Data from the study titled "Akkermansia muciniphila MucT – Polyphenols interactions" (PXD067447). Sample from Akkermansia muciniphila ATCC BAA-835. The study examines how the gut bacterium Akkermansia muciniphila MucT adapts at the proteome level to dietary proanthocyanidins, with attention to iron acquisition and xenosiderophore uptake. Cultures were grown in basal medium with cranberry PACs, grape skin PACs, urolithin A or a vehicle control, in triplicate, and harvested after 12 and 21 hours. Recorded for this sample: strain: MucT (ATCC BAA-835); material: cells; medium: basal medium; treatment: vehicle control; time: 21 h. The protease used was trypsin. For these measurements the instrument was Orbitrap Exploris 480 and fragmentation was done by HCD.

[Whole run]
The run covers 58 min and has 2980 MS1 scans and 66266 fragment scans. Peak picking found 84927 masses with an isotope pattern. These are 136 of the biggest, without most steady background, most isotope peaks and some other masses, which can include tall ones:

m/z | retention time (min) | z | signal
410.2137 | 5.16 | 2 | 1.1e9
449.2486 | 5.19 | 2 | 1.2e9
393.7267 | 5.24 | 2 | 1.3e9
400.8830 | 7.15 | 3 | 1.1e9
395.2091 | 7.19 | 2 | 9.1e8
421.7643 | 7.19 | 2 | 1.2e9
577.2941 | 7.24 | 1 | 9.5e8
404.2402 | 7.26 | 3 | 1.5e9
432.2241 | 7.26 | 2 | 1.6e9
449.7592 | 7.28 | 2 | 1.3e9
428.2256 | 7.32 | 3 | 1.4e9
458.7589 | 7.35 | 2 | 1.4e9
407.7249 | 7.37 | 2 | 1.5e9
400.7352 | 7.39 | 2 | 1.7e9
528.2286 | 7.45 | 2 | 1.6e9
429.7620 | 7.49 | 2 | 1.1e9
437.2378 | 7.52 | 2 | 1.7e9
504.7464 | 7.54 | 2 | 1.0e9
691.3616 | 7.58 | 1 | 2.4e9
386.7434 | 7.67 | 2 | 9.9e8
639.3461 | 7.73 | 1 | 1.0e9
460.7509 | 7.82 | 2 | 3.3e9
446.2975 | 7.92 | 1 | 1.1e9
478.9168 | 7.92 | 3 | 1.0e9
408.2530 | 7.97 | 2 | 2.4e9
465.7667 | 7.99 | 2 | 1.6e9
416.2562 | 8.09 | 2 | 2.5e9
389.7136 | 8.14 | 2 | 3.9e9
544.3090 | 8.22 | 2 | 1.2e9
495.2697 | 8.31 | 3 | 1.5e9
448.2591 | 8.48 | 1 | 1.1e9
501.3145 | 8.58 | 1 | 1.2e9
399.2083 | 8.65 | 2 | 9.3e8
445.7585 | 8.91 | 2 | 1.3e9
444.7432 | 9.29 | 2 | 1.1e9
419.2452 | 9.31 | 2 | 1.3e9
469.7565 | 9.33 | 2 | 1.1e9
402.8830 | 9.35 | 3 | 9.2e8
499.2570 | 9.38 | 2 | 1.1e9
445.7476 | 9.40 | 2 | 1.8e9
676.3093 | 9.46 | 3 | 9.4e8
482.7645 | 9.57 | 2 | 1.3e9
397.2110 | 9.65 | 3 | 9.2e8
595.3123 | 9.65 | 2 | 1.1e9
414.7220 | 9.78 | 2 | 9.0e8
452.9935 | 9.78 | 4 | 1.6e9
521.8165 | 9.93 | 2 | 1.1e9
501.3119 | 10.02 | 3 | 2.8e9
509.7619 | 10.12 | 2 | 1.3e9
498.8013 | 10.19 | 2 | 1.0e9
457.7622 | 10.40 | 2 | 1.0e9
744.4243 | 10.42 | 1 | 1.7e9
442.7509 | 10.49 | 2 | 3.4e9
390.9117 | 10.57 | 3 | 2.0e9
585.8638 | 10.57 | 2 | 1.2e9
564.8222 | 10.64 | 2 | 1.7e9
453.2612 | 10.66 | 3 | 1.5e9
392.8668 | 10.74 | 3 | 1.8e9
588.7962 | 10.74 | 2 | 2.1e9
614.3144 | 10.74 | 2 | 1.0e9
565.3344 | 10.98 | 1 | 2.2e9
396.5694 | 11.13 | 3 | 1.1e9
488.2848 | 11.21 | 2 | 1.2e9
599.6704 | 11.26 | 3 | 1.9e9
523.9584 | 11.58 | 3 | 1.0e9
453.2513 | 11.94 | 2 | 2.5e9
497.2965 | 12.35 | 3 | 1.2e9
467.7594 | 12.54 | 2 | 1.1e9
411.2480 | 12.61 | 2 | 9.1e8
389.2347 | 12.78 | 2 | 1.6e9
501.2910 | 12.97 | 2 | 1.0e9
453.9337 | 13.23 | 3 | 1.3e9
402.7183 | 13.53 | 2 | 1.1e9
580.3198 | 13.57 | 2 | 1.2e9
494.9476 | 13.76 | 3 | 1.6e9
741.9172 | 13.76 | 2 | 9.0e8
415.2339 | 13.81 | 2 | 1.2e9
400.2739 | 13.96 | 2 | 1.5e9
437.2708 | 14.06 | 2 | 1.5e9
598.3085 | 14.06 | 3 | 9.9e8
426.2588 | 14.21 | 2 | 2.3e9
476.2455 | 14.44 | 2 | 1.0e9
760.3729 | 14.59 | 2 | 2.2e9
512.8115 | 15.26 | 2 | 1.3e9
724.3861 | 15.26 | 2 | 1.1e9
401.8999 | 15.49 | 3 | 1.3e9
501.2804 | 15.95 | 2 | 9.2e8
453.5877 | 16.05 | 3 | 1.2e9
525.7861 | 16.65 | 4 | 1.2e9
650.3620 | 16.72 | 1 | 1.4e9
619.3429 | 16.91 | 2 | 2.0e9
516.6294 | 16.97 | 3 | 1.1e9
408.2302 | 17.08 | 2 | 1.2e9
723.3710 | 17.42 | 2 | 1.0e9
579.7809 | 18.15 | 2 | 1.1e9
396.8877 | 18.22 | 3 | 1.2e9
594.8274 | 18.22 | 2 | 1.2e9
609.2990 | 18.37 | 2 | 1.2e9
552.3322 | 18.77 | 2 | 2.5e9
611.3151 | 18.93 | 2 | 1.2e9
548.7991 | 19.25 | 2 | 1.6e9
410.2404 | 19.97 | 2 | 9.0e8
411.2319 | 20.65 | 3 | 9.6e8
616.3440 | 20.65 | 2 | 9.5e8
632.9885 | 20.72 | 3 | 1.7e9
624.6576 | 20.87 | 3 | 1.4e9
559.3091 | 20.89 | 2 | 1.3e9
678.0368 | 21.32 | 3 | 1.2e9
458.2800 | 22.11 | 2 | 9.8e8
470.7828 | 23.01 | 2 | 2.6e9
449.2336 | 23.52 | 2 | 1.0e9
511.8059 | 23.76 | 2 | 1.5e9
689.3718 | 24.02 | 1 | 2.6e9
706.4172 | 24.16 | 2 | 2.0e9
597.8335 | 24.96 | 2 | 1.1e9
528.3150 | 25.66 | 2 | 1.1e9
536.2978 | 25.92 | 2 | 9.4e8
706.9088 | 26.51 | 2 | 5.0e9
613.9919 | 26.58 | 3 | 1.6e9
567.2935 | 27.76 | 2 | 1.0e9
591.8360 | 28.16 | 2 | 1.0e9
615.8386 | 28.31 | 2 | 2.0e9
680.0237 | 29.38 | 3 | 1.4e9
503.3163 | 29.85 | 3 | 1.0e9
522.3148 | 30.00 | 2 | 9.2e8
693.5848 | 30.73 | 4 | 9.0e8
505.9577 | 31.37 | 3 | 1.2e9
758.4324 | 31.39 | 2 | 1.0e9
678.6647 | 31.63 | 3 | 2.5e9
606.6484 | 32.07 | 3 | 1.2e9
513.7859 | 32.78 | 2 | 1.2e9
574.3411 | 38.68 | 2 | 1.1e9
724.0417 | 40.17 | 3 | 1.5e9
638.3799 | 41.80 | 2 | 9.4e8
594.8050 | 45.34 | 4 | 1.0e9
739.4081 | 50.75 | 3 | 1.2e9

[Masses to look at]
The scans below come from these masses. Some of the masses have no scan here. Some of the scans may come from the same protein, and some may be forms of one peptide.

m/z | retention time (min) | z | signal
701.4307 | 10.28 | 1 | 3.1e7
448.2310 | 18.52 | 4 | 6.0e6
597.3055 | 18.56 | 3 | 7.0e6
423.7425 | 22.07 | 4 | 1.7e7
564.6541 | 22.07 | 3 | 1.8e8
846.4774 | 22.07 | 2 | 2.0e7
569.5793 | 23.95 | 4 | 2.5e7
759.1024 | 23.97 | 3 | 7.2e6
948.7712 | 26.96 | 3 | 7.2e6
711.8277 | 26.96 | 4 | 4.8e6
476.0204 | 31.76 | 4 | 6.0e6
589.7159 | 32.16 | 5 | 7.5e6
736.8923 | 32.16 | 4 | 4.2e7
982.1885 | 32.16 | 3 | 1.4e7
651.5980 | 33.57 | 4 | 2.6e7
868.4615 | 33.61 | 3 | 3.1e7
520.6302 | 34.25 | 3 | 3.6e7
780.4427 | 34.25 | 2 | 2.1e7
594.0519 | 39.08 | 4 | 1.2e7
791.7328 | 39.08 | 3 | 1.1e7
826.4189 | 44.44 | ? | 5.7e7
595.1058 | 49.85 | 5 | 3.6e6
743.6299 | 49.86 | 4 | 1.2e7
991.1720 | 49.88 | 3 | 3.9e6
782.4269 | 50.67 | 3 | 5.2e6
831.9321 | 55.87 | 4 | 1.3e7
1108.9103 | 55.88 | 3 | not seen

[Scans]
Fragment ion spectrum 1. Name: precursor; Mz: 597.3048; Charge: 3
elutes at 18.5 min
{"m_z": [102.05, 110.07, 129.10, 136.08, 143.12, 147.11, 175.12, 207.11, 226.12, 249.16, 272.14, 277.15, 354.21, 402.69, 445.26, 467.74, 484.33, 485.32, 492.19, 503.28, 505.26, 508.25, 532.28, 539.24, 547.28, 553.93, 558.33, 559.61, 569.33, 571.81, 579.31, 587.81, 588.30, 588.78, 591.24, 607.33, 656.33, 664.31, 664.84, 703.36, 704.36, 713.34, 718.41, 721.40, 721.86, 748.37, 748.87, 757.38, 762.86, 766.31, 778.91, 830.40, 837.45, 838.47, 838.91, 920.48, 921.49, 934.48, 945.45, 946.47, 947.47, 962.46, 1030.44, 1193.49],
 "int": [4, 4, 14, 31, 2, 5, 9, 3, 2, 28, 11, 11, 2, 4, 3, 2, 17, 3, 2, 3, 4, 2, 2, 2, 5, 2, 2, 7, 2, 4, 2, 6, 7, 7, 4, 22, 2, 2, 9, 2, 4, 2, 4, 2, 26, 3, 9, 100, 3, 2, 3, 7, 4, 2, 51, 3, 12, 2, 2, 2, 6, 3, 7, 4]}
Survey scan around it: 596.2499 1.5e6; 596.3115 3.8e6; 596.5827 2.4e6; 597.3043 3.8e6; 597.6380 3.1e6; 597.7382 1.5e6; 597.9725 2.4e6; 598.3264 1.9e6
Fragment ions:
| m/z | ion |
|---|---|
| 175.12 | y1 |
| 484.33 | y4 |
| 503.28 | y8^2+ |
| 571.81 | y9^2+ |
| 607.33 | y10^2+ |
| 664.84 | y11^2+ |
| 721.86 | y12^2+ |
| 757.38 | y13^2+ |
| 505.26 | y13^3+ |
| 838.91 | y14^2+ |
| 559.61 | y14^3+ |
| 277.15 | b2 |
| 354.21 | y3-NH3 |
| 748.37 | y13-H2O^2+ |
| 748.87 | y13-NH3^2+ |
| 830.40 | y14-NH3^2+ |
| 249.16 | a2 |
| 272.14 | RD internal |
| 110.07 | H immonium |
| 136.08 | Y immonium |
Candidate: IYANDAHSYRDLPVR - 0.99

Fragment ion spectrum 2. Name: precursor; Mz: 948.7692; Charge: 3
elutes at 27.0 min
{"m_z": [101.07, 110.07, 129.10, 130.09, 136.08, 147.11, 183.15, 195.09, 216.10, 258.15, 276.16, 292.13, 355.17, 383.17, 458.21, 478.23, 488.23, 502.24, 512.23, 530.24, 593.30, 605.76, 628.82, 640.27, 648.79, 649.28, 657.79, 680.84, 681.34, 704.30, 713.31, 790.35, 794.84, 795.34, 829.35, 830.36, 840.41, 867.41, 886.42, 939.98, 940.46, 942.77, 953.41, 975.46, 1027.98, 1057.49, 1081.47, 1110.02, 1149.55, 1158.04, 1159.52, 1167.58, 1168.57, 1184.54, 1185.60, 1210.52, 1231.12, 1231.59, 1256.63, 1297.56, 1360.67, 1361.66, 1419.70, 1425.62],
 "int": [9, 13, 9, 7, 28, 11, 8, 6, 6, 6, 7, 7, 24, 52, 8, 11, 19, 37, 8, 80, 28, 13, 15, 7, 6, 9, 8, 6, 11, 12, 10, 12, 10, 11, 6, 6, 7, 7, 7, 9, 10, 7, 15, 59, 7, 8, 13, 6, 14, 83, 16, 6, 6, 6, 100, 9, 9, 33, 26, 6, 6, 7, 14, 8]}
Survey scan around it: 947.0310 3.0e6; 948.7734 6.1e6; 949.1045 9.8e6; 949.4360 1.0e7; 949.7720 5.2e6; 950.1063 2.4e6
Fragment ions:
| m/z | ion |
|---|---|
| 147.11 | y1 |
| 276.16 | y2 |
| 478.23 | y4 |
| 975.46 | y8 |
| 488.23 | y8^2+ |
| 1185.60 | y10 |
| 593.30 | y10^2+ |
| 1256.63 | y11 |
| 628.82 | y11^2+ |
| 1419.70 | y12 |
| 1027.98 | y17^2+ |
| 1158.04 | y19^2+ |
| 1231.59 | y20^2+ |
| 383.17 | b4 |
| 530.24 | b5 |
| 790.35 | b7 |
| 953.41 | b8 |
| 1081.47 | b9 |
| 1210.52 | b10 |
| 605.76 | b10^2+ |
| 1297.56 | b11 |
| 649.28 | b11^2+ |
| 1425.62 | b12 |
| 713.31 | b12^2+ |
| 794.84 | b13^2+ |
| 830.36 | b14^2+ |
| 129.10 | y1-H2O |
| 130.09 | y1-NH3 |
| 258.15 | y2-H2O |
| 1167.58 | y10-H2O |
| 1168.57 | y10-NH3 |
| 512.23 | b5-H2O |
| 640.27 | b11-H2O^2+ |
| 704.30 | b12-H2O^2+ |
| 355.17 | a4 |
| 502.24 | a5 |
| 942.77 | precursor-H2O^3+ |
| 195.09 | GH internal |
| 216.10 | SQ internal |
| 292.13 | YQ internal |
| 101.07 | Q immonium |
| 110.07 | H immonium |
| 136.08 | Y immonium |
| 795.34 | b13^2+ isotope |
Candidate: TSGHFPYYQESQYAPIPERDAMEK - 0.99

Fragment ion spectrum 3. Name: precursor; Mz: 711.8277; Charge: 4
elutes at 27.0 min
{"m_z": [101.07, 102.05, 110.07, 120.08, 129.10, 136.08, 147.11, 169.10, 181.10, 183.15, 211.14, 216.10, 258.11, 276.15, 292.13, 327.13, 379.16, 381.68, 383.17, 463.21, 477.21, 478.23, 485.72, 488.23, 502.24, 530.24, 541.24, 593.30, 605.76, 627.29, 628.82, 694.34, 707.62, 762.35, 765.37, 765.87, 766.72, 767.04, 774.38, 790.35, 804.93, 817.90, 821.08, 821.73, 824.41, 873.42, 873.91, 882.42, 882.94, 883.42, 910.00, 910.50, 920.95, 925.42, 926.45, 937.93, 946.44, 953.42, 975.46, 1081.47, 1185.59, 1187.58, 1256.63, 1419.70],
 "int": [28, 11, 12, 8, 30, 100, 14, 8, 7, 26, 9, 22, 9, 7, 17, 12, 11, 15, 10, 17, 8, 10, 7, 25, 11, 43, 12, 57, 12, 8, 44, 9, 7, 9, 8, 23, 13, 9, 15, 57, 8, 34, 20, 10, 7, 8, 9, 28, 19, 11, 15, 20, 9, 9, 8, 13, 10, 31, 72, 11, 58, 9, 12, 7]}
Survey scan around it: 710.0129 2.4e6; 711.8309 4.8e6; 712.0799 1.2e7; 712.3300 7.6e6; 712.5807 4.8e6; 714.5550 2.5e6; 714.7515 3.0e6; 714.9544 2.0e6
The same neutral mass as scan 2, in a different charge state and at about the same time. Recurring here: scan 2's y4, y8, y8^2+, y10, y10^2+, y11, y11^2+ and y12.
Fragment ions:
| m/z | ion |
|---|---|
| 147.11 | y1 |
| 276.15 | y2 |
| 478.23 | y4 |
| 975.46 | y8 |
| 488.23 | y8^2+ |
| 1185.59 | y10 |
| 593.30 | y10^2+ |
| 1256.63 | y11 |
| 628.82 | y11^2+ |
| 1419.70 | y12 |
| 774.38 | y13^2+ |
| 817.90 | y14^2+ |
| 882.42 | y15^2+ |
| 946.44 | y16^2+ |
| 383.17 | b4 |
| 530.24 | b5 |
| 627.29 | b6 |
| 790.35 | b7 |
| 953.42 | b8 |
| 477.21 | b8^2+ |
| 1081.47 | b9 |
| 541.24 | b9^2+ |
| 605.76 | b10^2+ |
| 129.10 | y1-H2O |
| 765.37 | y13-H2O^2+ |
| 765.87 | y13-NH3^2+ |
| 873.42 | y15-H2O^2+ |
| 937.93 | y16-NH3^2+ |
| 502.24 | a5 |
| 762.35 | a7 |
| 925.42 | a8 |
| 169.10 | AP internal |
| 183.15 | PI-CO internal |
| 211.14 | PI internal |
| 216.10 | SQ internal |
| 258.11 | QE internal |
| 292.13 | YQ internal |
| 379.16 | SQY internal |
| 101.07 | Q immonium |
| 102.05 | E immonium |
| 110.07 | H immonium |
| 120.08 | F immonium |
| 136.08 | Y immonium |
| 873.91 | y15-H2O^2+ isotope |
Candidate: TSGHFPYYQESQYAPIPERDAMEK - 0.99

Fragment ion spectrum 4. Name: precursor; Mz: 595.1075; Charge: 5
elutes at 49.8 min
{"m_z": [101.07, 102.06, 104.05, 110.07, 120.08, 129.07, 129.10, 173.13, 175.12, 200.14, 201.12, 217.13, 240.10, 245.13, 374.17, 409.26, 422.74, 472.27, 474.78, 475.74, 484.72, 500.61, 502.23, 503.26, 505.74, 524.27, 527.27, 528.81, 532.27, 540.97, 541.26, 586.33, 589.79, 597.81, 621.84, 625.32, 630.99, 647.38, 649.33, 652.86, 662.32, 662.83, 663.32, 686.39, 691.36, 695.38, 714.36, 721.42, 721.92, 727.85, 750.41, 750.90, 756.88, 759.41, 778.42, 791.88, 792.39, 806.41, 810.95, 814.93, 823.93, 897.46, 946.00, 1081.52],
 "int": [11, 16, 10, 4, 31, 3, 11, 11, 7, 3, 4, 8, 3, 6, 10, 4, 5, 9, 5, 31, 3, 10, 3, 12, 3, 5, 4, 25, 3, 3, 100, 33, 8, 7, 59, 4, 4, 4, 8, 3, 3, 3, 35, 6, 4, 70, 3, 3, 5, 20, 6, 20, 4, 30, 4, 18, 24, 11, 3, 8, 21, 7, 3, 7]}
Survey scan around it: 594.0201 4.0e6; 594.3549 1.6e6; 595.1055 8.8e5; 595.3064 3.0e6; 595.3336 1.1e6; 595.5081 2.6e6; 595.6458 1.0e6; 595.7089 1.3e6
Fragment ions:
| m/z | ion |
|---|---|
| 175.12 | y1 |
| 422.74 | y7^2+ |
| 472.27 | y8^2+ |
| 528.81 | y9^2+ |
| 586.33 | y10^2+ |
| 621.84 | y11^2+ |
| 695.38 | y12^2+ |
| 759.41 | y13^2+ |
| 823.93 | y14^2+ |
| 897.46 | y15^2+ |
| 946.00 | y16^2+ |
| 630.99 | y16^3+ |
| 475.74 | b9^2+ |
| 1081.52 | b10 |
| 541.26 | b10^2+ |
| 589.79 | b11^2+ |
| 663.32 | b12^2+ |
| 727.85 | b13^2+ |
| 791.88 | b14^2+ |
| 750.90 | y13-NH3^2+ |
| 814.93 | y14-H2O^2+ |
| 129.07 | GA internal |
| 217.13 | PF-CO internal |
| 245.13 | PF internal |
| 374.17 | PFE internal |
| 101.07 | Q immonium |
| 102.06 | E immonium |
| 104.05 | M immonium |
| 110.07 | H immonium |
| 120.08 | F immonium |
Candidate: HRDKGDLGAMPFEQFADLVAREIAER - 0.90

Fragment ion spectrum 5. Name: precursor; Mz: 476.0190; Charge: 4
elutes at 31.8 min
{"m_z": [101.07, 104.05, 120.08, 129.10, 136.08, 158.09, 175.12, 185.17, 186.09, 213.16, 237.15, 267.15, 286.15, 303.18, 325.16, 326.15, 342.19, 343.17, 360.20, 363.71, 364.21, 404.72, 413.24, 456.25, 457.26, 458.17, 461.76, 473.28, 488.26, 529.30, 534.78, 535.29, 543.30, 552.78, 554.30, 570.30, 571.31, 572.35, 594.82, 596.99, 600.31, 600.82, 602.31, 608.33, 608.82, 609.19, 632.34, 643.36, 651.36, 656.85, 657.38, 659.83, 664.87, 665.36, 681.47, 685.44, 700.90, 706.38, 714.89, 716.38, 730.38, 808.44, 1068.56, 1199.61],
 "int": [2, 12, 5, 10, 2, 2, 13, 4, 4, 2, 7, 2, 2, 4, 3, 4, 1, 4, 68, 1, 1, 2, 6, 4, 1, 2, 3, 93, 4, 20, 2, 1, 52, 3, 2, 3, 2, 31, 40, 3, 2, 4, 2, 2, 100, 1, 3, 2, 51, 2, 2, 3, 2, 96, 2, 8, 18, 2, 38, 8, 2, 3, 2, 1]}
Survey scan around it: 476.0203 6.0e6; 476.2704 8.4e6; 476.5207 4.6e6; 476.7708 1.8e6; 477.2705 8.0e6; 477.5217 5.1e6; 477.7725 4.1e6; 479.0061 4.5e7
Fragment ions:
| m/z | ion |
|---|---|
| 175.12 | y1 |
| 303.18 | y2 |
| 360.20 | y3 |
| 473.28 | y4 |
| 237.15 | y4^2+ |
| 572.35 | y5 |
| 685.44 | y6 |
| 186.09 | b2 |
| 342.19 | b3 |
| 570.30 | b5 |
| 363.71 | b6^2+ |
| 413.24 | b7^2+ |
| 461.76 | b8^2+ |
| 543.30 | b9^2+ |
| 608.82 | b10^2+ |
| 665.36 | b11^2+ |
| 714.89 | b12^2+ |
| 286.15 | y2-NH3 |
| 343.17 | y3-NH3 |
| 325.16 | b3-NH3 |
| 808.44 | b7-NH3 |
| 404.72 | b7-NH3^2+ |
| 1068.56 | b9-NH3 |
| 534.78 | b9-NH3^2+ |
| 1199.61 | b10-NH3 |
| 600.31 | b10-NH3^2+ |
| 656.85 | b11-NH3^2+ |
| 706.38 | b12-NH3^2+ |
| 158.09 | a2 |
| 185.17 | LV-CO internal |
| 213.16 | LV internal |
| 101.07 | Q immonium |
| 104.05 | M immonium |
| 136.08 | Y immonium |
Candidate: NARLDRVPYMLVLGQR - 0.99

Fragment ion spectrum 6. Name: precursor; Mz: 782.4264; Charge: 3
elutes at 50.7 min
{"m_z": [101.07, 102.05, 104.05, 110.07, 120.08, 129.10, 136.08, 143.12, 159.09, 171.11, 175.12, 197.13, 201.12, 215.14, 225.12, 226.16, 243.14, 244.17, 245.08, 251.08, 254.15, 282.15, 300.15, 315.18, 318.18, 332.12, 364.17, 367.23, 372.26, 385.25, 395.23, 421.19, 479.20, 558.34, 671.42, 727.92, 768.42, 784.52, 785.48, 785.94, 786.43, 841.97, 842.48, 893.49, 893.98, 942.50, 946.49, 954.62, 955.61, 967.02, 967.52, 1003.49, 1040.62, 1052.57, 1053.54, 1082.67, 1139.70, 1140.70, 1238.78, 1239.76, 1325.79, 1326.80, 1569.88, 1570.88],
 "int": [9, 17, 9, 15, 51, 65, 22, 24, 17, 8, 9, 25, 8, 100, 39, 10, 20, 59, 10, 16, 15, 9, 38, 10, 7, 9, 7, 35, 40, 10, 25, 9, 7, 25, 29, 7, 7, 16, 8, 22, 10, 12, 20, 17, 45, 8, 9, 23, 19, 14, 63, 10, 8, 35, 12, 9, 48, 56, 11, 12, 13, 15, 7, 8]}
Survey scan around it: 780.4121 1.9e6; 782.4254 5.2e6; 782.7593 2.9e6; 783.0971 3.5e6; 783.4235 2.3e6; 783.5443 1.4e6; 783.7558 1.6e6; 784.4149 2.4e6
Fragment ions:
| m/z | ion |
|---|---|
| 244.17 | y2 |
| 372.26 | y3 |
| 558.34 | y4 |
| 671.42 | y5 |
| 784.52 | y6 |
| 954.62 | y8 |
| 1082.67 | y9 |
| 1139.70 | y10 |
| 1238.78 | y11 |
| 1325.79 | y12 |
| 727.92 | y13^2+ |
| 1569.88 | y14 |
| 841.97 | y15^2+ |
| 893.49 | y16^2+ |
| 967.02 | y17^2+ |
| 243.14 | b2 |
| 300.15 | b3 |
| 129.10 | y1-H2O |
| 226.16 | y2-H2O |
| 225.12 | b2-H2O |
| 282.15 | b3-H2O |
| 395.23 | b4-H2O |
| 102.05 | a1 |
| 215.14 | a2 |
| 143.12 | LG-CO internal |
| 171.11 | LG internal |
| 245.08 | DE internal |
| 251.08 | FC internal |
| 315.18 | WK internal |
| 318.18 | GLF internal |
| 364.17 | LFC internal |
| 421.19 | GLFC internal |
| 479.20 | FCID internal |
| 101.07 | Q immonium |
| 120.08 | F immonium |
| 159.09 | W immonium |
| 842.48 | y15^2+ isotope |
| 1140.70 | y10 isotope |
| 1326.80 | y12 isotope |
| 1570.88 | y14 isotope |
Candidate: ELGLFCIDESVGQGLILWKPK - 0.99

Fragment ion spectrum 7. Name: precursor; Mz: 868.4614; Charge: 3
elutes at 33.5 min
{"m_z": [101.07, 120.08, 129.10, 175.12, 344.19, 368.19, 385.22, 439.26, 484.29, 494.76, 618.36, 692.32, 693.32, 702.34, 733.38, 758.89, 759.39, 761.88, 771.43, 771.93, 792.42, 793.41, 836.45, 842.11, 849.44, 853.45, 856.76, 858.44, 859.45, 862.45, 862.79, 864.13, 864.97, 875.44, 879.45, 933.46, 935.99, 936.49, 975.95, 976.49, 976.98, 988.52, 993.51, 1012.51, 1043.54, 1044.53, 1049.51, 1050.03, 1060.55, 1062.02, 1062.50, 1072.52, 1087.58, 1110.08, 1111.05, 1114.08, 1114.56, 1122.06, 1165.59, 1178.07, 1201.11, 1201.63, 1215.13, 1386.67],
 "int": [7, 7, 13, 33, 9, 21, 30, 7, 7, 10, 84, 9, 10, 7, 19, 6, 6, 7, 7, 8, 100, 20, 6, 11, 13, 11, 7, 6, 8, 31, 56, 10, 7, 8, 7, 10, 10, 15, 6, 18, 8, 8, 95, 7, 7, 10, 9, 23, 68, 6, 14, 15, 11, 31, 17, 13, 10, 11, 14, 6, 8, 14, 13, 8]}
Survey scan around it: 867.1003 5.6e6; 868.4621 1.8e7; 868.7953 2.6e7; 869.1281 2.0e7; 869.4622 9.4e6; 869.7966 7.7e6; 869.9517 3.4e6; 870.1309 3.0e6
Fragment ions:
| m/z | ion |
|---|---|
| 175.12 | y1 |
| 618.36 | y6 |
| 733.38 | y7 |
| 933.46 | y9 |
| 1062.50 | y10 |
| 702.34 | y13^2+ |
| 758.89 | y14^2+ |
| 864.97 | y16^2+ |
| 1060.55 | y19^2+ |
| 1110.08 | y20^2+ |
| 792.42 | y21^3+ |
| 385.22 | b3 |
| 484.29 | b4 |
| 875.44 | b7 |
| 988.52 | b8 |
| 494.76 | b8^2+ |
| 1087.58 | b9 |
| 771.43 | b13^2+ |
| 935.99 | b16^2+ |
| 993.51 | b17^2+ |
| 1072.52 | b19^2+ |
| 1122.06 | b20^2+ |
| 1165.59 | b21^2+ |
| 1215.13 | b22^2+ |
| 344.19 | y3-NH3 |
| 1386.67 | y13-NH3 |
| 368.19 | b3-NH3 |
| 862.45 | precursor-H2O^3+ |
| 862.79 | precursor-NH3^3+ |
| 101.07 | Q immonium |
| 759.39 | y14^2+ isotope |
| 771.93 | b13^2+ isotope |
| 936.49 | b16^2+ isotope |
Candidate: LDRVPYMLVLGQREAEDGTVSVR - 0.99

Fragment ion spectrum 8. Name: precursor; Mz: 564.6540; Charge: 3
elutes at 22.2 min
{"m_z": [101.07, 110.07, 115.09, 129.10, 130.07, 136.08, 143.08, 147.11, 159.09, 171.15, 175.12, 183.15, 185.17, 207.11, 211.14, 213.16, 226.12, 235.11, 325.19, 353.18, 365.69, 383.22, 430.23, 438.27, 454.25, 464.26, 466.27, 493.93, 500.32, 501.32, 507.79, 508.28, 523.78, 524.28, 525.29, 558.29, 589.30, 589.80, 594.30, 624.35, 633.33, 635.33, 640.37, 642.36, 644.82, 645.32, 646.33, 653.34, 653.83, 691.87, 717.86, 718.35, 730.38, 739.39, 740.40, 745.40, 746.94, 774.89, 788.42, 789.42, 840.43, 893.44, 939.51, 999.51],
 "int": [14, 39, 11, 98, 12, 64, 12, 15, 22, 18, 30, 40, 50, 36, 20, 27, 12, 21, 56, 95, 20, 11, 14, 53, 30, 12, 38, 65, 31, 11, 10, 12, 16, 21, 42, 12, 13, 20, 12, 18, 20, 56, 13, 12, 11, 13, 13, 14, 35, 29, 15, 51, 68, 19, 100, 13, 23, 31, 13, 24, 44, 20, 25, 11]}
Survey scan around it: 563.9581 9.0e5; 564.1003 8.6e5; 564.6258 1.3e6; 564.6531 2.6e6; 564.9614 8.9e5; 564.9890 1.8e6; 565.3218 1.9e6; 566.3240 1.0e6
Fragment ions:
| m/z | ion |
|---|---|
| 175.12 | y1 |
| 383.22 | y3 |
| 454.25 | y4 |
| 525.29 | y5 |
| 624.35 | y6 |
| 739.39 | y7 |
| 840.43 | y8 |
| 939.51 | y9 |
| 635.33 | y12^2+ |
| 691.87 | y13^2+ |
| 740.40 | y14^2+ |
| 493.93 | y14^3+ |
| 213.16 | b2 |
| 185.17 | a2 |
| 640.37 | PISDKV internal |
| 110.07 | H immonium |
Candidate: VLPISDKVTDVAAAHR - 0.99

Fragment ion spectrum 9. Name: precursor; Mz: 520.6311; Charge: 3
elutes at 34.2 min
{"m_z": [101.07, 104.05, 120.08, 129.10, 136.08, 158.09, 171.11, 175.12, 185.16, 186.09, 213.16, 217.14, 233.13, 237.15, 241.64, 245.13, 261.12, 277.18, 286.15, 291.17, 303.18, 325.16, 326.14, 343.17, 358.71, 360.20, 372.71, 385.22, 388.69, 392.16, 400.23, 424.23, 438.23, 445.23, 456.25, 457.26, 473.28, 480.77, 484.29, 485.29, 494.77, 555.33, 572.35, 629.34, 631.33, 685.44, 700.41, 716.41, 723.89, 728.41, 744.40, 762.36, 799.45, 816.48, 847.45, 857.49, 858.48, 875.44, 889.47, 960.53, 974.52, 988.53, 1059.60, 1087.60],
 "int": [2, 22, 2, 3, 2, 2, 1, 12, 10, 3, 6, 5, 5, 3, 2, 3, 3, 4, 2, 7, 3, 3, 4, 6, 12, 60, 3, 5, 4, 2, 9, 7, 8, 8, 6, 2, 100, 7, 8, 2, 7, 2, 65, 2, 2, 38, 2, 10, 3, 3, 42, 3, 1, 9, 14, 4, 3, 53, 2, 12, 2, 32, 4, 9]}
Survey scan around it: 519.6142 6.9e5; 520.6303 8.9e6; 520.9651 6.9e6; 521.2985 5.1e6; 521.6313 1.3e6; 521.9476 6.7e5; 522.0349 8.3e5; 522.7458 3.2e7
Against scan 5, the neutral mass is about 341.18 Da lighter. Shared peaks include scan 5's y1, y2, y3, y4, y4^2+, y5 and y6. Moved by the same mass, divided by the ion's charge: scan 5's b8^2+ to 291.17 (b5^2+ here), b9^2+ to 372.71 (b6^2+ here), b10^2+ to 438.23 (b7^2+ here), b11^2+ to 494.77 (b8^2+ here).
Fragment ions:
| m/z | ion |
|---|---|
| 175.12 | y1 |
| 303.18 | y2 |
| 360.20 | y3 |
| 473.28 | y4 |
| 237.15 | y4^2+ |
| 572.35 | y5 |
| 685.44 | y6 |
| 816.48 | y7 |
| 723.89 | y12^2+ |
| 385.22 | b3 |
| 484.29 | b4 |
| 291.17 | b5^2+ |
| 744.40 | b6 |
| 372.71 | b6^2+ |
| 875.44 | b7 |
| 438.23 | b7^2+ |
| 988.53 | b8 |
| 494.77 | b8^2+ |
| 1087.60 | b9 |
| 158.09 | y1-NH3 |
| 286.15 | y2-NH3 |
| 343.17 | y3-NH3 |
| 456.25 | y4-NH3 |
| 555.33 | y5-NH3 |
| 799.45 | y7-NH3 |
| 400.23 | y7-NH3^2+ |
| 716.41 | a6 |
| 847.45 | a7 |
| 960.53 | a8 |
| 1059.60 | a9 |
| 171.11 | LG internal |
| 185.16 | LV-CO internal |
| 186.09 | GQ internal |
| 213.16 | LV internal |
| 217.14 | ML-CO internal |
| 233.13 | PY-CO internal |
| 245.13 | ML internal |
| 261.12 | PY internal |
| 392.16 | PYM internal |
| 101.07 | Q immonium |
| 104.05 | M immonium |
| 136.08 | Y immonium |
Candidate: LDRVPYMLVLGQR - 0.99

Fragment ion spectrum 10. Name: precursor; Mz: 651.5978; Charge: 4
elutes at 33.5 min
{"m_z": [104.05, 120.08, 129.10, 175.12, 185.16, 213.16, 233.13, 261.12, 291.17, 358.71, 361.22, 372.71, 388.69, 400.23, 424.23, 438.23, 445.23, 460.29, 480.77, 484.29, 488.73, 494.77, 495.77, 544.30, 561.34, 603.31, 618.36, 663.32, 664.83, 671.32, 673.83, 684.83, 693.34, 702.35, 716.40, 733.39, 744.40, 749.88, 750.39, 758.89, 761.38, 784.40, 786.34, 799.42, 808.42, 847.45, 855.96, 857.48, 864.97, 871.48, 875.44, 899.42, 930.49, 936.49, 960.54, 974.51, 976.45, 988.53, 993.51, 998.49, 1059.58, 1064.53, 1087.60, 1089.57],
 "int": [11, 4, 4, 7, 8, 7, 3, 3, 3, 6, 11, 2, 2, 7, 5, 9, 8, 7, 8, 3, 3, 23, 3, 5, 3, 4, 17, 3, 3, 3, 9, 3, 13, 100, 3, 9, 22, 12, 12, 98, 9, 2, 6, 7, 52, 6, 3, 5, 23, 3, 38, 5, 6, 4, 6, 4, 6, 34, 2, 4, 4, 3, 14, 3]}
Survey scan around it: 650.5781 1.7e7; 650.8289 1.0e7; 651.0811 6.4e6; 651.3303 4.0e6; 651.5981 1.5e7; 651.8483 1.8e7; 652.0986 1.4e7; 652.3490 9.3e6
The same neutral mass as scan 7, in a different charge state and at about the same time. The peaks in common include scan 7's b9, b17^2+, y1, y6, y7, y13^2+, y14^2+ and y16^2+.
Fragment ions:
| m/z | ion |
|---|---|
| 175.12 | y1 |
| 361.22 | y3 |
| 460.29 | y4 |
| 561.34 | y5 |
| 618.36 | y6 |
| 733.39 | y7 |
| 673.83 | y12^2+ |
| 702.35 | y13^2+ |
| 758.89 | y14^2+ |
| 808.42 | y15^2+ |
| 864.97 | y16^2+ |
| 930.49 | y17^2+ |
| 484.29 | b4 |
| 291.17 | b5^2+ |
| 744.40 | b6 |
| 372.71 | b6^2+ |
| 875.44 | b7 |
| 438.23 | b7^2+ |
| 988.53 | b8 |
| 494.77 | b8^2+ |
| 1087.60 | b9 |
| 544.30 | b9^2+ |
| 871.48 | b15^2+ |
| 993.51 | b17^2+ |
| 664.83 | y12-H2O^2+ |
| 693.34 | y13-H2O^2+ |
| 749.88 | y14-H2O^2+ |
| 799.42 | y15-H2O^2+ |
| 855.96 | y16-H2O^2+ |
| 716.40 | a6 |
| 847.45 | a7 |
| 960.54 | a8 |
| 185.16 | LV-CO internal |
| 213.16 | LV internal |
| 233.13 | PY-CO internal |
| 261.12 | PY internal |
| 104.05 | M immonium |
| 750.39 | y14-H2O^2+ isotope |
Candidate: LDRVPYMLVLGQREAEDGTVSVR - 0.99

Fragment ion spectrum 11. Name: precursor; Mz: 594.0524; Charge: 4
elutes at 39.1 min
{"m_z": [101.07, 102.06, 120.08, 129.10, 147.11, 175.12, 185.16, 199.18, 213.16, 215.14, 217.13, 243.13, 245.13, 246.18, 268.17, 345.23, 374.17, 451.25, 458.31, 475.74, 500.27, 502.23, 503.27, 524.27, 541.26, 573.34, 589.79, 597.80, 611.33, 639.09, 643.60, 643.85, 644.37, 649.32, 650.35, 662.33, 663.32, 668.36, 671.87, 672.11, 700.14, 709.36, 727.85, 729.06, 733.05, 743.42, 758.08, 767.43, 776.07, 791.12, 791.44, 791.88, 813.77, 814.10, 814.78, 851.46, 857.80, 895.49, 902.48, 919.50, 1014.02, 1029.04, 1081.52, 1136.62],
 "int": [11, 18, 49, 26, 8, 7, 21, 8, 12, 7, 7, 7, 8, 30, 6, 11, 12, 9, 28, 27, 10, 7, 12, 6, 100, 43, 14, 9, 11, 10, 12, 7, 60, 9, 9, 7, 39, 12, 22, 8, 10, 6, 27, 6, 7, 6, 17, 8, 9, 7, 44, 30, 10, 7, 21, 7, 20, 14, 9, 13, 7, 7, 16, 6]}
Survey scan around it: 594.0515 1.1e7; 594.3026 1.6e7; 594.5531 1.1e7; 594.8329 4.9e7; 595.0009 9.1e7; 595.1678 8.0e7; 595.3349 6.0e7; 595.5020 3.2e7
Compared with scan 4, this peptide measures about 598.32 Da lighter. Shared peaks include scan 4's b9^2+, b10, b10^2+, b11^2+, b12^2+, b13^2+, b14^2+ and y1.
Fragment ions:
| m/z | ion |
|---|---|
| 175.12 | y1 |
| 345.23 | y3 |
| 458.31 | y4 |
| 573.34 | y5 |
| 644.37 | y6 |
| 791.44 | y7 |
| 919.50 | y8 |
| 475.74 | b9^2+ |
| 1081.52 | b10 |
| 541.26 | b10^2+ |
| 589.79 | b11^2+ |
| 663.32 | b12^2+ |
| 727.85 | b13^2+ |
| 791.88 | b14^2+ |
| 902.48 | y8-NH3 |
| 451.25 | y8-H2O^2+ |
| 185.16 | LV-CO internal |
| 213.16 | LV internal |
| 217.13 | PF-CO internal |
| 245.13 | PF internal |
| 374.17 | PFE internal |
| 502.23 | PFEQ internal |
| 101.07 | Q immonium |
| 102.06 | E immonium |
| 120.08 | F immonium |
Candidate: HRDKGDLGAMPFEQFADLVAR - 0.99

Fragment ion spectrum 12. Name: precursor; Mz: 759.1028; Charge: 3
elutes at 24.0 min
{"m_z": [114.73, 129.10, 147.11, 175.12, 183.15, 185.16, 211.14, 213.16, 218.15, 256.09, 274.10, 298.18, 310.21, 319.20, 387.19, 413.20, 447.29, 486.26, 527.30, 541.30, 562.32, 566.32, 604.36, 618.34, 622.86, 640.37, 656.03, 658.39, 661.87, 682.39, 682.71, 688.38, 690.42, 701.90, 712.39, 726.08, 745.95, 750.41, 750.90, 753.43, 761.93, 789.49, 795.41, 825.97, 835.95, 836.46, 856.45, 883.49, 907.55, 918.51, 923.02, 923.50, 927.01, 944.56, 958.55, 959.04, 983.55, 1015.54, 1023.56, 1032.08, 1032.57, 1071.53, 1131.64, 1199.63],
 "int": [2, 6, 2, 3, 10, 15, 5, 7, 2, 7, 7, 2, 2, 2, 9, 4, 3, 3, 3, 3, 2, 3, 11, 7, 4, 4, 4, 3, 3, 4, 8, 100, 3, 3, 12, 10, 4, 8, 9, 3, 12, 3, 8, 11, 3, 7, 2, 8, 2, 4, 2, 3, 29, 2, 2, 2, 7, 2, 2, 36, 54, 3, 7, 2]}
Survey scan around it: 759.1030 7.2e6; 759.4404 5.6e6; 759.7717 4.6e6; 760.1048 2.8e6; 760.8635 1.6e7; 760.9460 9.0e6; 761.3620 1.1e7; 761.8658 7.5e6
Compared with scan 8, this peptide measures about 583.35 Da heavier. Shared peaks include scan 8's b2 and y1. Shifted by that mass, divided by the ion's charge: that scan's y12^2+ to 927.01 (y18^2+ here), y13^2+ to 983.55 (y19^2+ here), y14^2+ to 1032.08 (y20^2+ here), y14^3+ to 688.38 (y20^3+ here).
Fragment ions:
| m/z | ion |
|---|---|
| 175.12 | y1 |
| 604.36 | y12^2+ |
| 661.87 | y13^2+ |
| 712.39 | y14^2+ |
| 761.93 | y15^2+ |
| 825.97 | y16^2+ |
| 883.49 | y17^2+ |
| 927.01 | y18^2+ |
| 983.55 | y19^2+ |
| 656.03 | y19^3+ |
| 1032.08 | y20^2+ |
| 688.38 | y20^3+ |
| 726.08 | y21^3+ |
| 213.16 | b2 |
| 310.21 | b3 |
| 1023.56 | y20-NH3^2+ |
| 750.90 | b15-NH3^2+ |
| 185.16 | a2 |
| 753.43 | precursor-NH3^3+ |
| 298.18 | PIS internal |
| 387.19 | TDVA internal |
| 413.20 | PISD internal |
| 541.30 | PISDK internal |
| 1032.57 | y20^2+ isotope |
Candidate: VLPISDKVTDVAAAHRTALAAR - 0.99

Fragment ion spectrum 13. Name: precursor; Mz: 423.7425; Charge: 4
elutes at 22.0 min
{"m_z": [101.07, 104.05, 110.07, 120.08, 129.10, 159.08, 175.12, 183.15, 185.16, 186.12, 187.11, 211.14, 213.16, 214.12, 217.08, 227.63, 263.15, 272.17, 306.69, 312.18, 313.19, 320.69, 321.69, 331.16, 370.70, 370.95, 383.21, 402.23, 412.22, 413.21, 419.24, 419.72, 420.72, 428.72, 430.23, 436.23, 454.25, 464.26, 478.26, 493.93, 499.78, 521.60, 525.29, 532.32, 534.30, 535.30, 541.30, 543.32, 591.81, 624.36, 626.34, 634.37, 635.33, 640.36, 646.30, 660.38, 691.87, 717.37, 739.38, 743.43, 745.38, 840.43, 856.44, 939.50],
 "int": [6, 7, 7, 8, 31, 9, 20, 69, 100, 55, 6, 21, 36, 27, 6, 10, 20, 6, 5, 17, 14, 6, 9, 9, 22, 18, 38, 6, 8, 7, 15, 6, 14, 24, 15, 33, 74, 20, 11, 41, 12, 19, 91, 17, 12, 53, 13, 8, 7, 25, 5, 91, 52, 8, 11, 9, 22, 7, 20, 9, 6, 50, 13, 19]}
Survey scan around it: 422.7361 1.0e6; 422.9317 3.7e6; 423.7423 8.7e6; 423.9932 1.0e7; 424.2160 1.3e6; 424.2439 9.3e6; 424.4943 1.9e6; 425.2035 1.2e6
Same neutral mass as scan 8, in a different charge state and at about the same time. Shared peaks include scan 8's y5, y6, y7, y8, y9, y12^2+, y13^2+ and y14^3+.
Fragment ions:
| m/z | ion |
|---|---|
| 175.12 | y1 |
| 312.18 | y2 |
| 383.21 | y3 |
| 454.25 | y4 |
| 227.63 | y4^2+ |
| 525.29 | y5 |
| 263.15 | y5^2+ |
| 624.36 | y6 |
| 739.38 | y7 |
| 840.43 | y8 |
| 420.72 | y8^2+ |
| 939.50 | y9 |
| 591.81 | y11^2+ |
| 635.33 | y12^2+ |
| 691.87 | y13^2+ |
| 493.93 | y14^3+ |
| 370.70 | y14^4+ |
| 213.16 | b2 |
| 185.16 | a2 |
| 419.24 | precursor-H2O^4+ |
| 183.15 | LP-CO internal |
| 211.14 | LP internal |
| 214.12 | AAA internal |
| 217.08 | TD internal |
| 313.19 | VAAA internal |
| 331.16 | SDK internal |
| 413.21 | PISD internal |
| 430.23 | SDKV internal |
| 541.30 | PISDK internal |
| 640.36 | PISDKV internal |
| 110.07 | H immonium |
| 370.95 | y14^4+ isotope |
Candidate: VLPISDKVTDVAAAHR - 0.99

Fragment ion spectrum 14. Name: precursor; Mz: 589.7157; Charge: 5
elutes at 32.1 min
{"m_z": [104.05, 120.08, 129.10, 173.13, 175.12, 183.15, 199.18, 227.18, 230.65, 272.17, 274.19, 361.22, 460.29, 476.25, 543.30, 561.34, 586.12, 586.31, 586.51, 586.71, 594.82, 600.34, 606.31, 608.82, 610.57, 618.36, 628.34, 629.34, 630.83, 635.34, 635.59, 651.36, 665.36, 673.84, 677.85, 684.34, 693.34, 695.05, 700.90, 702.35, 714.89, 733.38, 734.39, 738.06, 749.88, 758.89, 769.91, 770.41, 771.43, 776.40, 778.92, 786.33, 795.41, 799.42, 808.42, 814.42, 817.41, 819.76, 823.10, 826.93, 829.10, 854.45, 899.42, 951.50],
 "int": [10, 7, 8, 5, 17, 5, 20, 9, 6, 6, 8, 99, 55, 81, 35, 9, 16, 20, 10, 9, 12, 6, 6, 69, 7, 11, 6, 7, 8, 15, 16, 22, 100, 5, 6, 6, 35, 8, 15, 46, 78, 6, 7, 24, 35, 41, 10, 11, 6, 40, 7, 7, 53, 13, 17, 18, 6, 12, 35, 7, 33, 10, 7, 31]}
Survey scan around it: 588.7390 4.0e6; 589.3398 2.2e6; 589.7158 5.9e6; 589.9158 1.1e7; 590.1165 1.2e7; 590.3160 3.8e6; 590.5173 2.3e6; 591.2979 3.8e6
Compared with scan 7, this peptide measures about 341.18 Da heavier. Shared peaks include scan 7's y1, y6, y7, y13^2+ and y14^2+. Moved by the same mass, divided by the ion's charge: scan 7's b8^2+ to 665.36 (b11^2+ here).
Fragment ions:
| m/z | ion |
|---|---|
| 175.12 | y1 |
| 274.19 | y2 |
| 361.22 | y3 |
| 460.29 | y4 |
| 230.65 | y4^2+ |
| 561.34 | y5 |
| 618.36 | y6 |
| 733.38 | y7 |
| 673.84 | y12^2+ |
| 702.35 | y13^2+ |
| 758.89 | y14^2+ |
| 808.42 | y15^2+ |
| 543.30 | b9^2+ |
| 608.82 | b10^2+ |
| 665.36 | b11^2+ |
| 714.89 | b12^2+ |
| 771.43 | b13^2+ |
| 695.05 | b18^3+ |
| 738.06 | b19^3+ |
| 776.40 | b20^3+ |
| 795.41 | b21^3+ |
| 829.10 | b22^3+ |
| 600.34 | y6-H2O |
| 693.34 | y13-H2O^2+ |
| 749.88 | y14-H2O^2+ |
| 799.42 | y15-H2O^2+ |
| 586.12 | precursor-H2O^5+ |
| 586.31 | precursor-NH3^5+ |
| 104.05 | M immonium |
| 586.51 | precursor-NH3^5+ isotope |
| 586.71 | precursor-NH3^5+ 2nd isotope |
Candidate: NARLDRVPYMLVLGQREAEDGTVSVR - 0.99

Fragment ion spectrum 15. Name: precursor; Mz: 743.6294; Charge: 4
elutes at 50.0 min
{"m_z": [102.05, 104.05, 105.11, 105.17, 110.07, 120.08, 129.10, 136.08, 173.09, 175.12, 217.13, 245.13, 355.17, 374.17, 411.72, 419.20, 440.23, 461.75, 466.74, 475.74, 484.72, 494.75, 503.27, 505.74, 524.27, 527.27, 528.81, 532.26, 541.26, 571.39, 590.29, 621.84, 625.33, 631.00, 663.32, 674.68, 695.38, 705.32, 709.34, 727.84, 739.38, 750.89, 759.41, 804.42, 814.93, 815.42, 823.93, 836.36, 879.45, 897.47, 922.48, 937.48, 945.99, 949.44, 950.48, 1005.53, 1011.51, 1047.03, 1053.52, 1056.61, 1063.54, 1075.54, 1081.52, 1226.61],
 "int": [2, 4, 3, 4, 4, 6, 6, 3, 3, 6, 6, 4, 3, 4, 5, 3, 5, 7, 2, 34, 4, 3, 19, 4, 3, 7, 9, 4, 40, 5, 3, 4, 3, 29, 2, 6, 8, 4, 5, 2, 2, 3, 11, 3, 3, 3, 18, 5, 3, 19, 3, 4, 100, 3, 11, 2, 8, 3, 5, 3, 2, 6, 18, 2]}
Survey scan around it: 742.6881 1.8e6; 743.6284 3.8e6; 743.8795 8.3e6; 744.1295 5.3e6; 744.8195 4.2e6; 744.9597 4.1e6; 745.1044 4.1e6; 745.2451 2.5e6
The same neutral mass as scan 4, at another charge and at about the same time. The peaks in common include scan 4's y9^2+, y11^2+, y12^2+, y13^2+, y14^2+, y15^2+, y16^2+ and y16^3+.
Fragment ions:
| m/z | ion |
|---|---|
| 175.12 | y1 |
| 1056.61 | y9 |
| 528.81 | y9^2+ |
| 621.84 | y11^2+ |
| 695.38 | y12^2+ |
| 759.41 | y13^2+ |
| 823.93 | y14^2+ |
| 897.47 | y15^2+ |
| 945.99 | y16^2+ |
| 631.00 | y16^3+ |
| 1011.51 | y17^2+ |
| 674.68 | y17^3+ |
| 1047.03 | y18^2+ |
| 1075.54 | y19^2+ |
| 709.34 | b6 |
| 355.17 | b6^2+ |
| 411.72 | b7^2+ |
| 879.45 | b8 |
| 440.23 | b8^2+ |
| 950.48 | b9 |
| 475.74 | b9^2+ |
| 1081.52 | b10 |
| 541.26 | b10^2+ |
| 663.32 | b12^2+ |
| 727.84 | b13^2+ |
| 750.89 | y13-NH3^2+ |
| 815.42 | y14-NH3^2+ |
| 937.48 | y16-NH3^2+ |
| 804.42 | b7-H2O |
| 466.74 | b9-H2O^2+ |
| 532.26 | b10-H2O^2+ |
| 949.44 | b17-H2O^2+ |
| 922.48 | a9 |
| 1053.52 | a10 |
| 739.38 | precursor-NH3^4+ |
| 217.13 | PF-CO internal |
| 245.13 | PF internal |
| 374.17 | PFE internal |
| 102.05 | E immonium |
| 104.05 | M immonium |
| 110.07 | H immonium |
| 120.08 | F immonium |
Candidate: HRDKGDLGAMPFEQFADLVAREIAER - 0.90

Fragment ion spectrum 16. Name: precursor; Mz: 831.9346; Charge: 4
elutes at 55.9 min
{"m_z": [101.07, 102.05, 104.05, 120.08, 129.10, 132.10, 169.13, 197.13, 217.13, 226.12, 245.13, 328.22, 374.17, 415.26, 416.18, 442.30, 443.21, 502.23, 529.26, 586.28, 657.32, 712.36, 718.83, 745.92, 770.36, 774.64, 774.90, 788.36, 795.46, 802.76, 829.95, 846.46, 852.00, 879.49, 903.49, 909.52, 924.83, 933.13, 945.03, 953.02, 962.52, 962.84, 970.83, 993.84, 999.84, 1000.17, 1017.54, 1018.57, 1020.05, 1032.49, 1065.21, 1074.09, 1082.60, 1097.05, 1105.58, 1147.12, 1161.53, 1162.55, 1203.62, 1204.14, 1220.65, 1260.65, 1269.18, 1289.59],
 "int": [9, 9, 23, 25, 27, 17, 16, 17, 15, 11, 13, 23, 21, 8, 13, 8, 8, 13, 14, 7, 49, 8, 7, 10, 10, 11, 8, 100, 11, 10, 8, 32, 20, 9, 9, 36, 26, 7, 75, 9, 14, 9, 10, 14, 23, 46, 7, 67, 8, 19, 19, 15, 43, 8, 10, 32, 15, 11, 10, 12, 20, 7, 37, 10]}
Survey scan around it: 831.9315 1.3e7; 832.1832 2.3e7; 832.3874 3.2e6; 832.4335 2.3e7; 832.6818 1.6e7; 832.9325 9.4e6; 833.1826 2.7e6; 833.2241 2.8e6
Fragment ions:
| m/z | ion |
|---|---|
| 132.10 | y1 |
| 328.22 | y3 |
| 415.26 | y4 |
| 795.46 | y14^2+ |
| 852.00 | y15^2+ |
| 909.52 | y16^2+ |
| 945.03 | y17^2+ |
| 1018.57 | y18^2+ |
| 1082.60 | y19^2+ |
| 1147.12 | y20^2+ |
| 1220.65 | y21^2+ |
| 1269.18 | y22^2+ |
| 846.46 | y22^3+ |
| 416.18 | b4 |
| 529.26 | b5 |
| 586.28 | b6 |
| 657.32 | b7 |
| 788.36 | b8 |
| 443.21 | b9^2+ |
| 1032.49 | b10 |
| 1161.53 | b11 |
| 1289.59 | b12 |
| 718.83 | b13^2+ |
| 933.13 | b25^3+ |
| 970.83 | b26^3+ |
| 999.84 | b27^3+ |
| 1065.21 | b29^3+ |
| 1074.09 | y19-NH3^2+ |
| 226.12 | b2-H2O |
| 770.36 | b8-H2O |
| 169.13 | PV-CO internal |
| 197.13 | PV internal |
| 217.13 | PF-CO internal |
| 245.13 | PF internal |
| 374.17 | PFE internal |
| 502.23 | PFEQ internal |
| 101.07 | Q immonium |
| 102.05 | E immonium |
| 104.05 | M immonium |
| 120.08 | F immonium |
| 1000.17 | b27^3+ isotope |
Candidate: DKGDLGAMPFEQFADLVAREIAERHISPVI - 0.99

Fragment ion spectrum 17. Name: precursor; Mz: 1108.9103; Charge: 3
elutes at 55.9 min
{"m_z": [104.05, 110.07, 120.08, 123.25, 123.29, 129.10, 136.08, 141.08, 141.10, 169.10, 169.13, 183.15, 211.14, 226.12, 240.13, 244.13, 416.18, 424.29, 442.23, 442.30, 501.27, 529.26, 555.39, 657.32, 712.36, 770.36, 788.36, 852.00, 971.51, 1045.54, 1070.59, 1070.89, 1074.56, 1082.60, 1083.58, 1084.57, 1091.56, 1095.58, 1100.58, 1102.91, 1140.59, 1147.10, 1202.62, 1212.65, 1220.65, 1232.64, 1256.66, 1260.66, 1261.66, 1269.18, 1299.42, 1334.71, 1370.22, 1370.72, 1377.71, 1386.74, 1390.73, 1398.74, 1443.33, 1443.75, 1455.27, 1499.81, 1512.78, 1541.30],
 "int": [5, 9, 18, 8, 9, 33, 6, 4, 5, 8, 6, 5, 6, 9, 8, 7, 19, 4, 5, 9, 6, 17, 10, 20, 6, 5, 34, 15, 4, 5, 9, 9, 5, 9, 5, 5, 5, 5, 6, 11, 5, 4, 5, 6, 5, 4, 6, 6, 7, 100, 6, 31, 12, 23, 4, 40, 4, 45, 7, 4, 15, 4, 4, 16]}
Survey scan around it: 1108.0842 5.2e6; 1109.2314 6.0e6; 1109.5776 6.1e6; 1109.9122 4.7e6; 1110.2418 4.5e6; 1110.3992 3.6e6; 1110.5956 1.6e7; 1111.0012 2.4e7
The same neutral mass as scan 16, in a different charge state and at about the same time. Recurring here: scan 16's b4, b5, b7, b8, y15^2+, y19^2+, y21^2+ and y22^2+.
Fragment ions:
| m/z | ion |
|---|---|
| 852.00 | y15^2+ |
| 1082.60 | y19^2+ |
| 1220.65 | y21^2+ |
| 1269.18 | y22^2+ |
| 1334.71 | y23^2+ |
| 1370.22 | y24^2+ |
| 1398.74 | y25^2+ |
| 1455.27 | y26^2+ |
| 1512.78 | y27^2+ |
| 1541.30 | y28^2+ |
| 244.13 | b2 |
| 416.18 | b4 |
| 529.26 | b5 |
| 657.32 | b7 |
| 788.36 | b8 |
| 1260.66 | y22-NH3^2+ |
| 226.12 | b2-H2O |
| 770.36 | b8-H2O |
| 501.27 | a5 |
| 1102.91 | precursor-H2O^3+ |
| 104.05 | M immonium |
| 110.07 | H immonium |
| 120.08 | F immonium |
| 1370.72 | y24^2+ isotope |
Candidate: DKGDLGAMPFEQFADLVAREIAERHISPVI - 0.90

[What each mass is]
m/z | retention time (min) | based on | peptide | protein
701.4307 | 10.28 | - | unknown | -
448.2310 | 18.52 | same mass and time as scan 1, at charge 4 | IYANDAHSYRDLPVR | thrS
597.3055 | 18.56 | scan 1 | IYANDAHSYRDLPVR | thrS
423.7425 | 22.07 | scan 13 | VLPISDKVTDVAAAHR | thrS
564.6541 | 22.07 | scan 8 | VLPISDKVTDVAAAHR | thrS
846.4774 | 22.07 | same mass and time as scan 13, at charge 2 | VLPISDKVTDVAAAHR | thrS
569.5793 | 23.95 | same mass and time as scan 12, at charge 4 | VLPISDKVTDVAAAHRTALAAR | thrS
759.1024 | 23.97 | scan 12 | VLPISDKVTDVAAAHRTALAAR | thrS
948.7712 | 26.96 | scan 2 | TSGHFPYYQESQYAPIPERDAMEK | thrS
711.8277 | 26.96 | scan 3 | TSGHFPYYQESQYAPIPERDAMEK | thrS
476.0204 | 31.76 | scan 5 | NARLDRVPYMLVLGQR | thrS
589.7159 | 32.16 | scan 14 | NARLDRVPYMLVLGQREAEDGTVSVR | thrS
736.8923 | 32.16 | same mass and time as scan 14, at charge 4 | NARLDRVPYMLVLGQREAEDGTVSVR | thrS
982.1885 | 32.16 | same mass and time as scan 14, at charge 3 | NARLDRVPYMLVLGQREAEDGTVSVR | thrS
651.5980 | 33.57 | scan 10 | LDRVPYMLVLGQREAEDGTVSVR | thrS
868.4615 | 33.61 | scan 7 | LDRVPYMLVLGQREAEDGTVSVR | thrS
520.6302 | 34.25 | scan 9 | LDRVPYMLVLGQR | thrS
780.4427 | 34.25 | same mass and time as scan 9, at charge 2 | LDRVPYMLVLGQR | thrS
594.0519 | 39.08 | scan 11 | HRDKGDLGAMPFEQFADLVAR | thrS
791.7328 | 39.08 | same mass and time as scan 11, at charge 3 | HRDKGDLGAMPFEQFADLVAR | thrS
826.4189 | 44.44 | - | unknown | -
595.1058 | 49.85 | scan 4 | HRDKGDLGAMPFEQFADLVAREIAER | thrS
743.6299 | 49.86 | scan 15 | HRDKGDLGAMPFEQFADLVAREIAER | thrS
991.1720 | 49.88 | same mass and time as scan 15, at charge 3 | HRDKGDLGAMPFEQFADLVAREIAER | thrS
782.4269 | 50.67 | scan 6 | ELGLFCIDESVGQGLILWKPK | thrS
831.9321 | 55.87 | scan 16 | DKGDLGAMPFEQFADLVAREIAERHISPVI | thrS
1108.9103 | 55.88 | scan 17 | DKGDLGAMPFEQFADLVAREIAERHISPVI | thrS

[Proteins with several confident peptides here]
- Scans 1, 2, 3, 4, 5, 6, 7, 8, 9, 10, 11, 12, 13, 14, 15, 16 and 17: 12 peptides of Threonine--tRNA ligase (thrS, B2UMJ4). These scans cover residues 210-230, 267-290, 326-340, 533-554 and 573-630 of its 630 residues.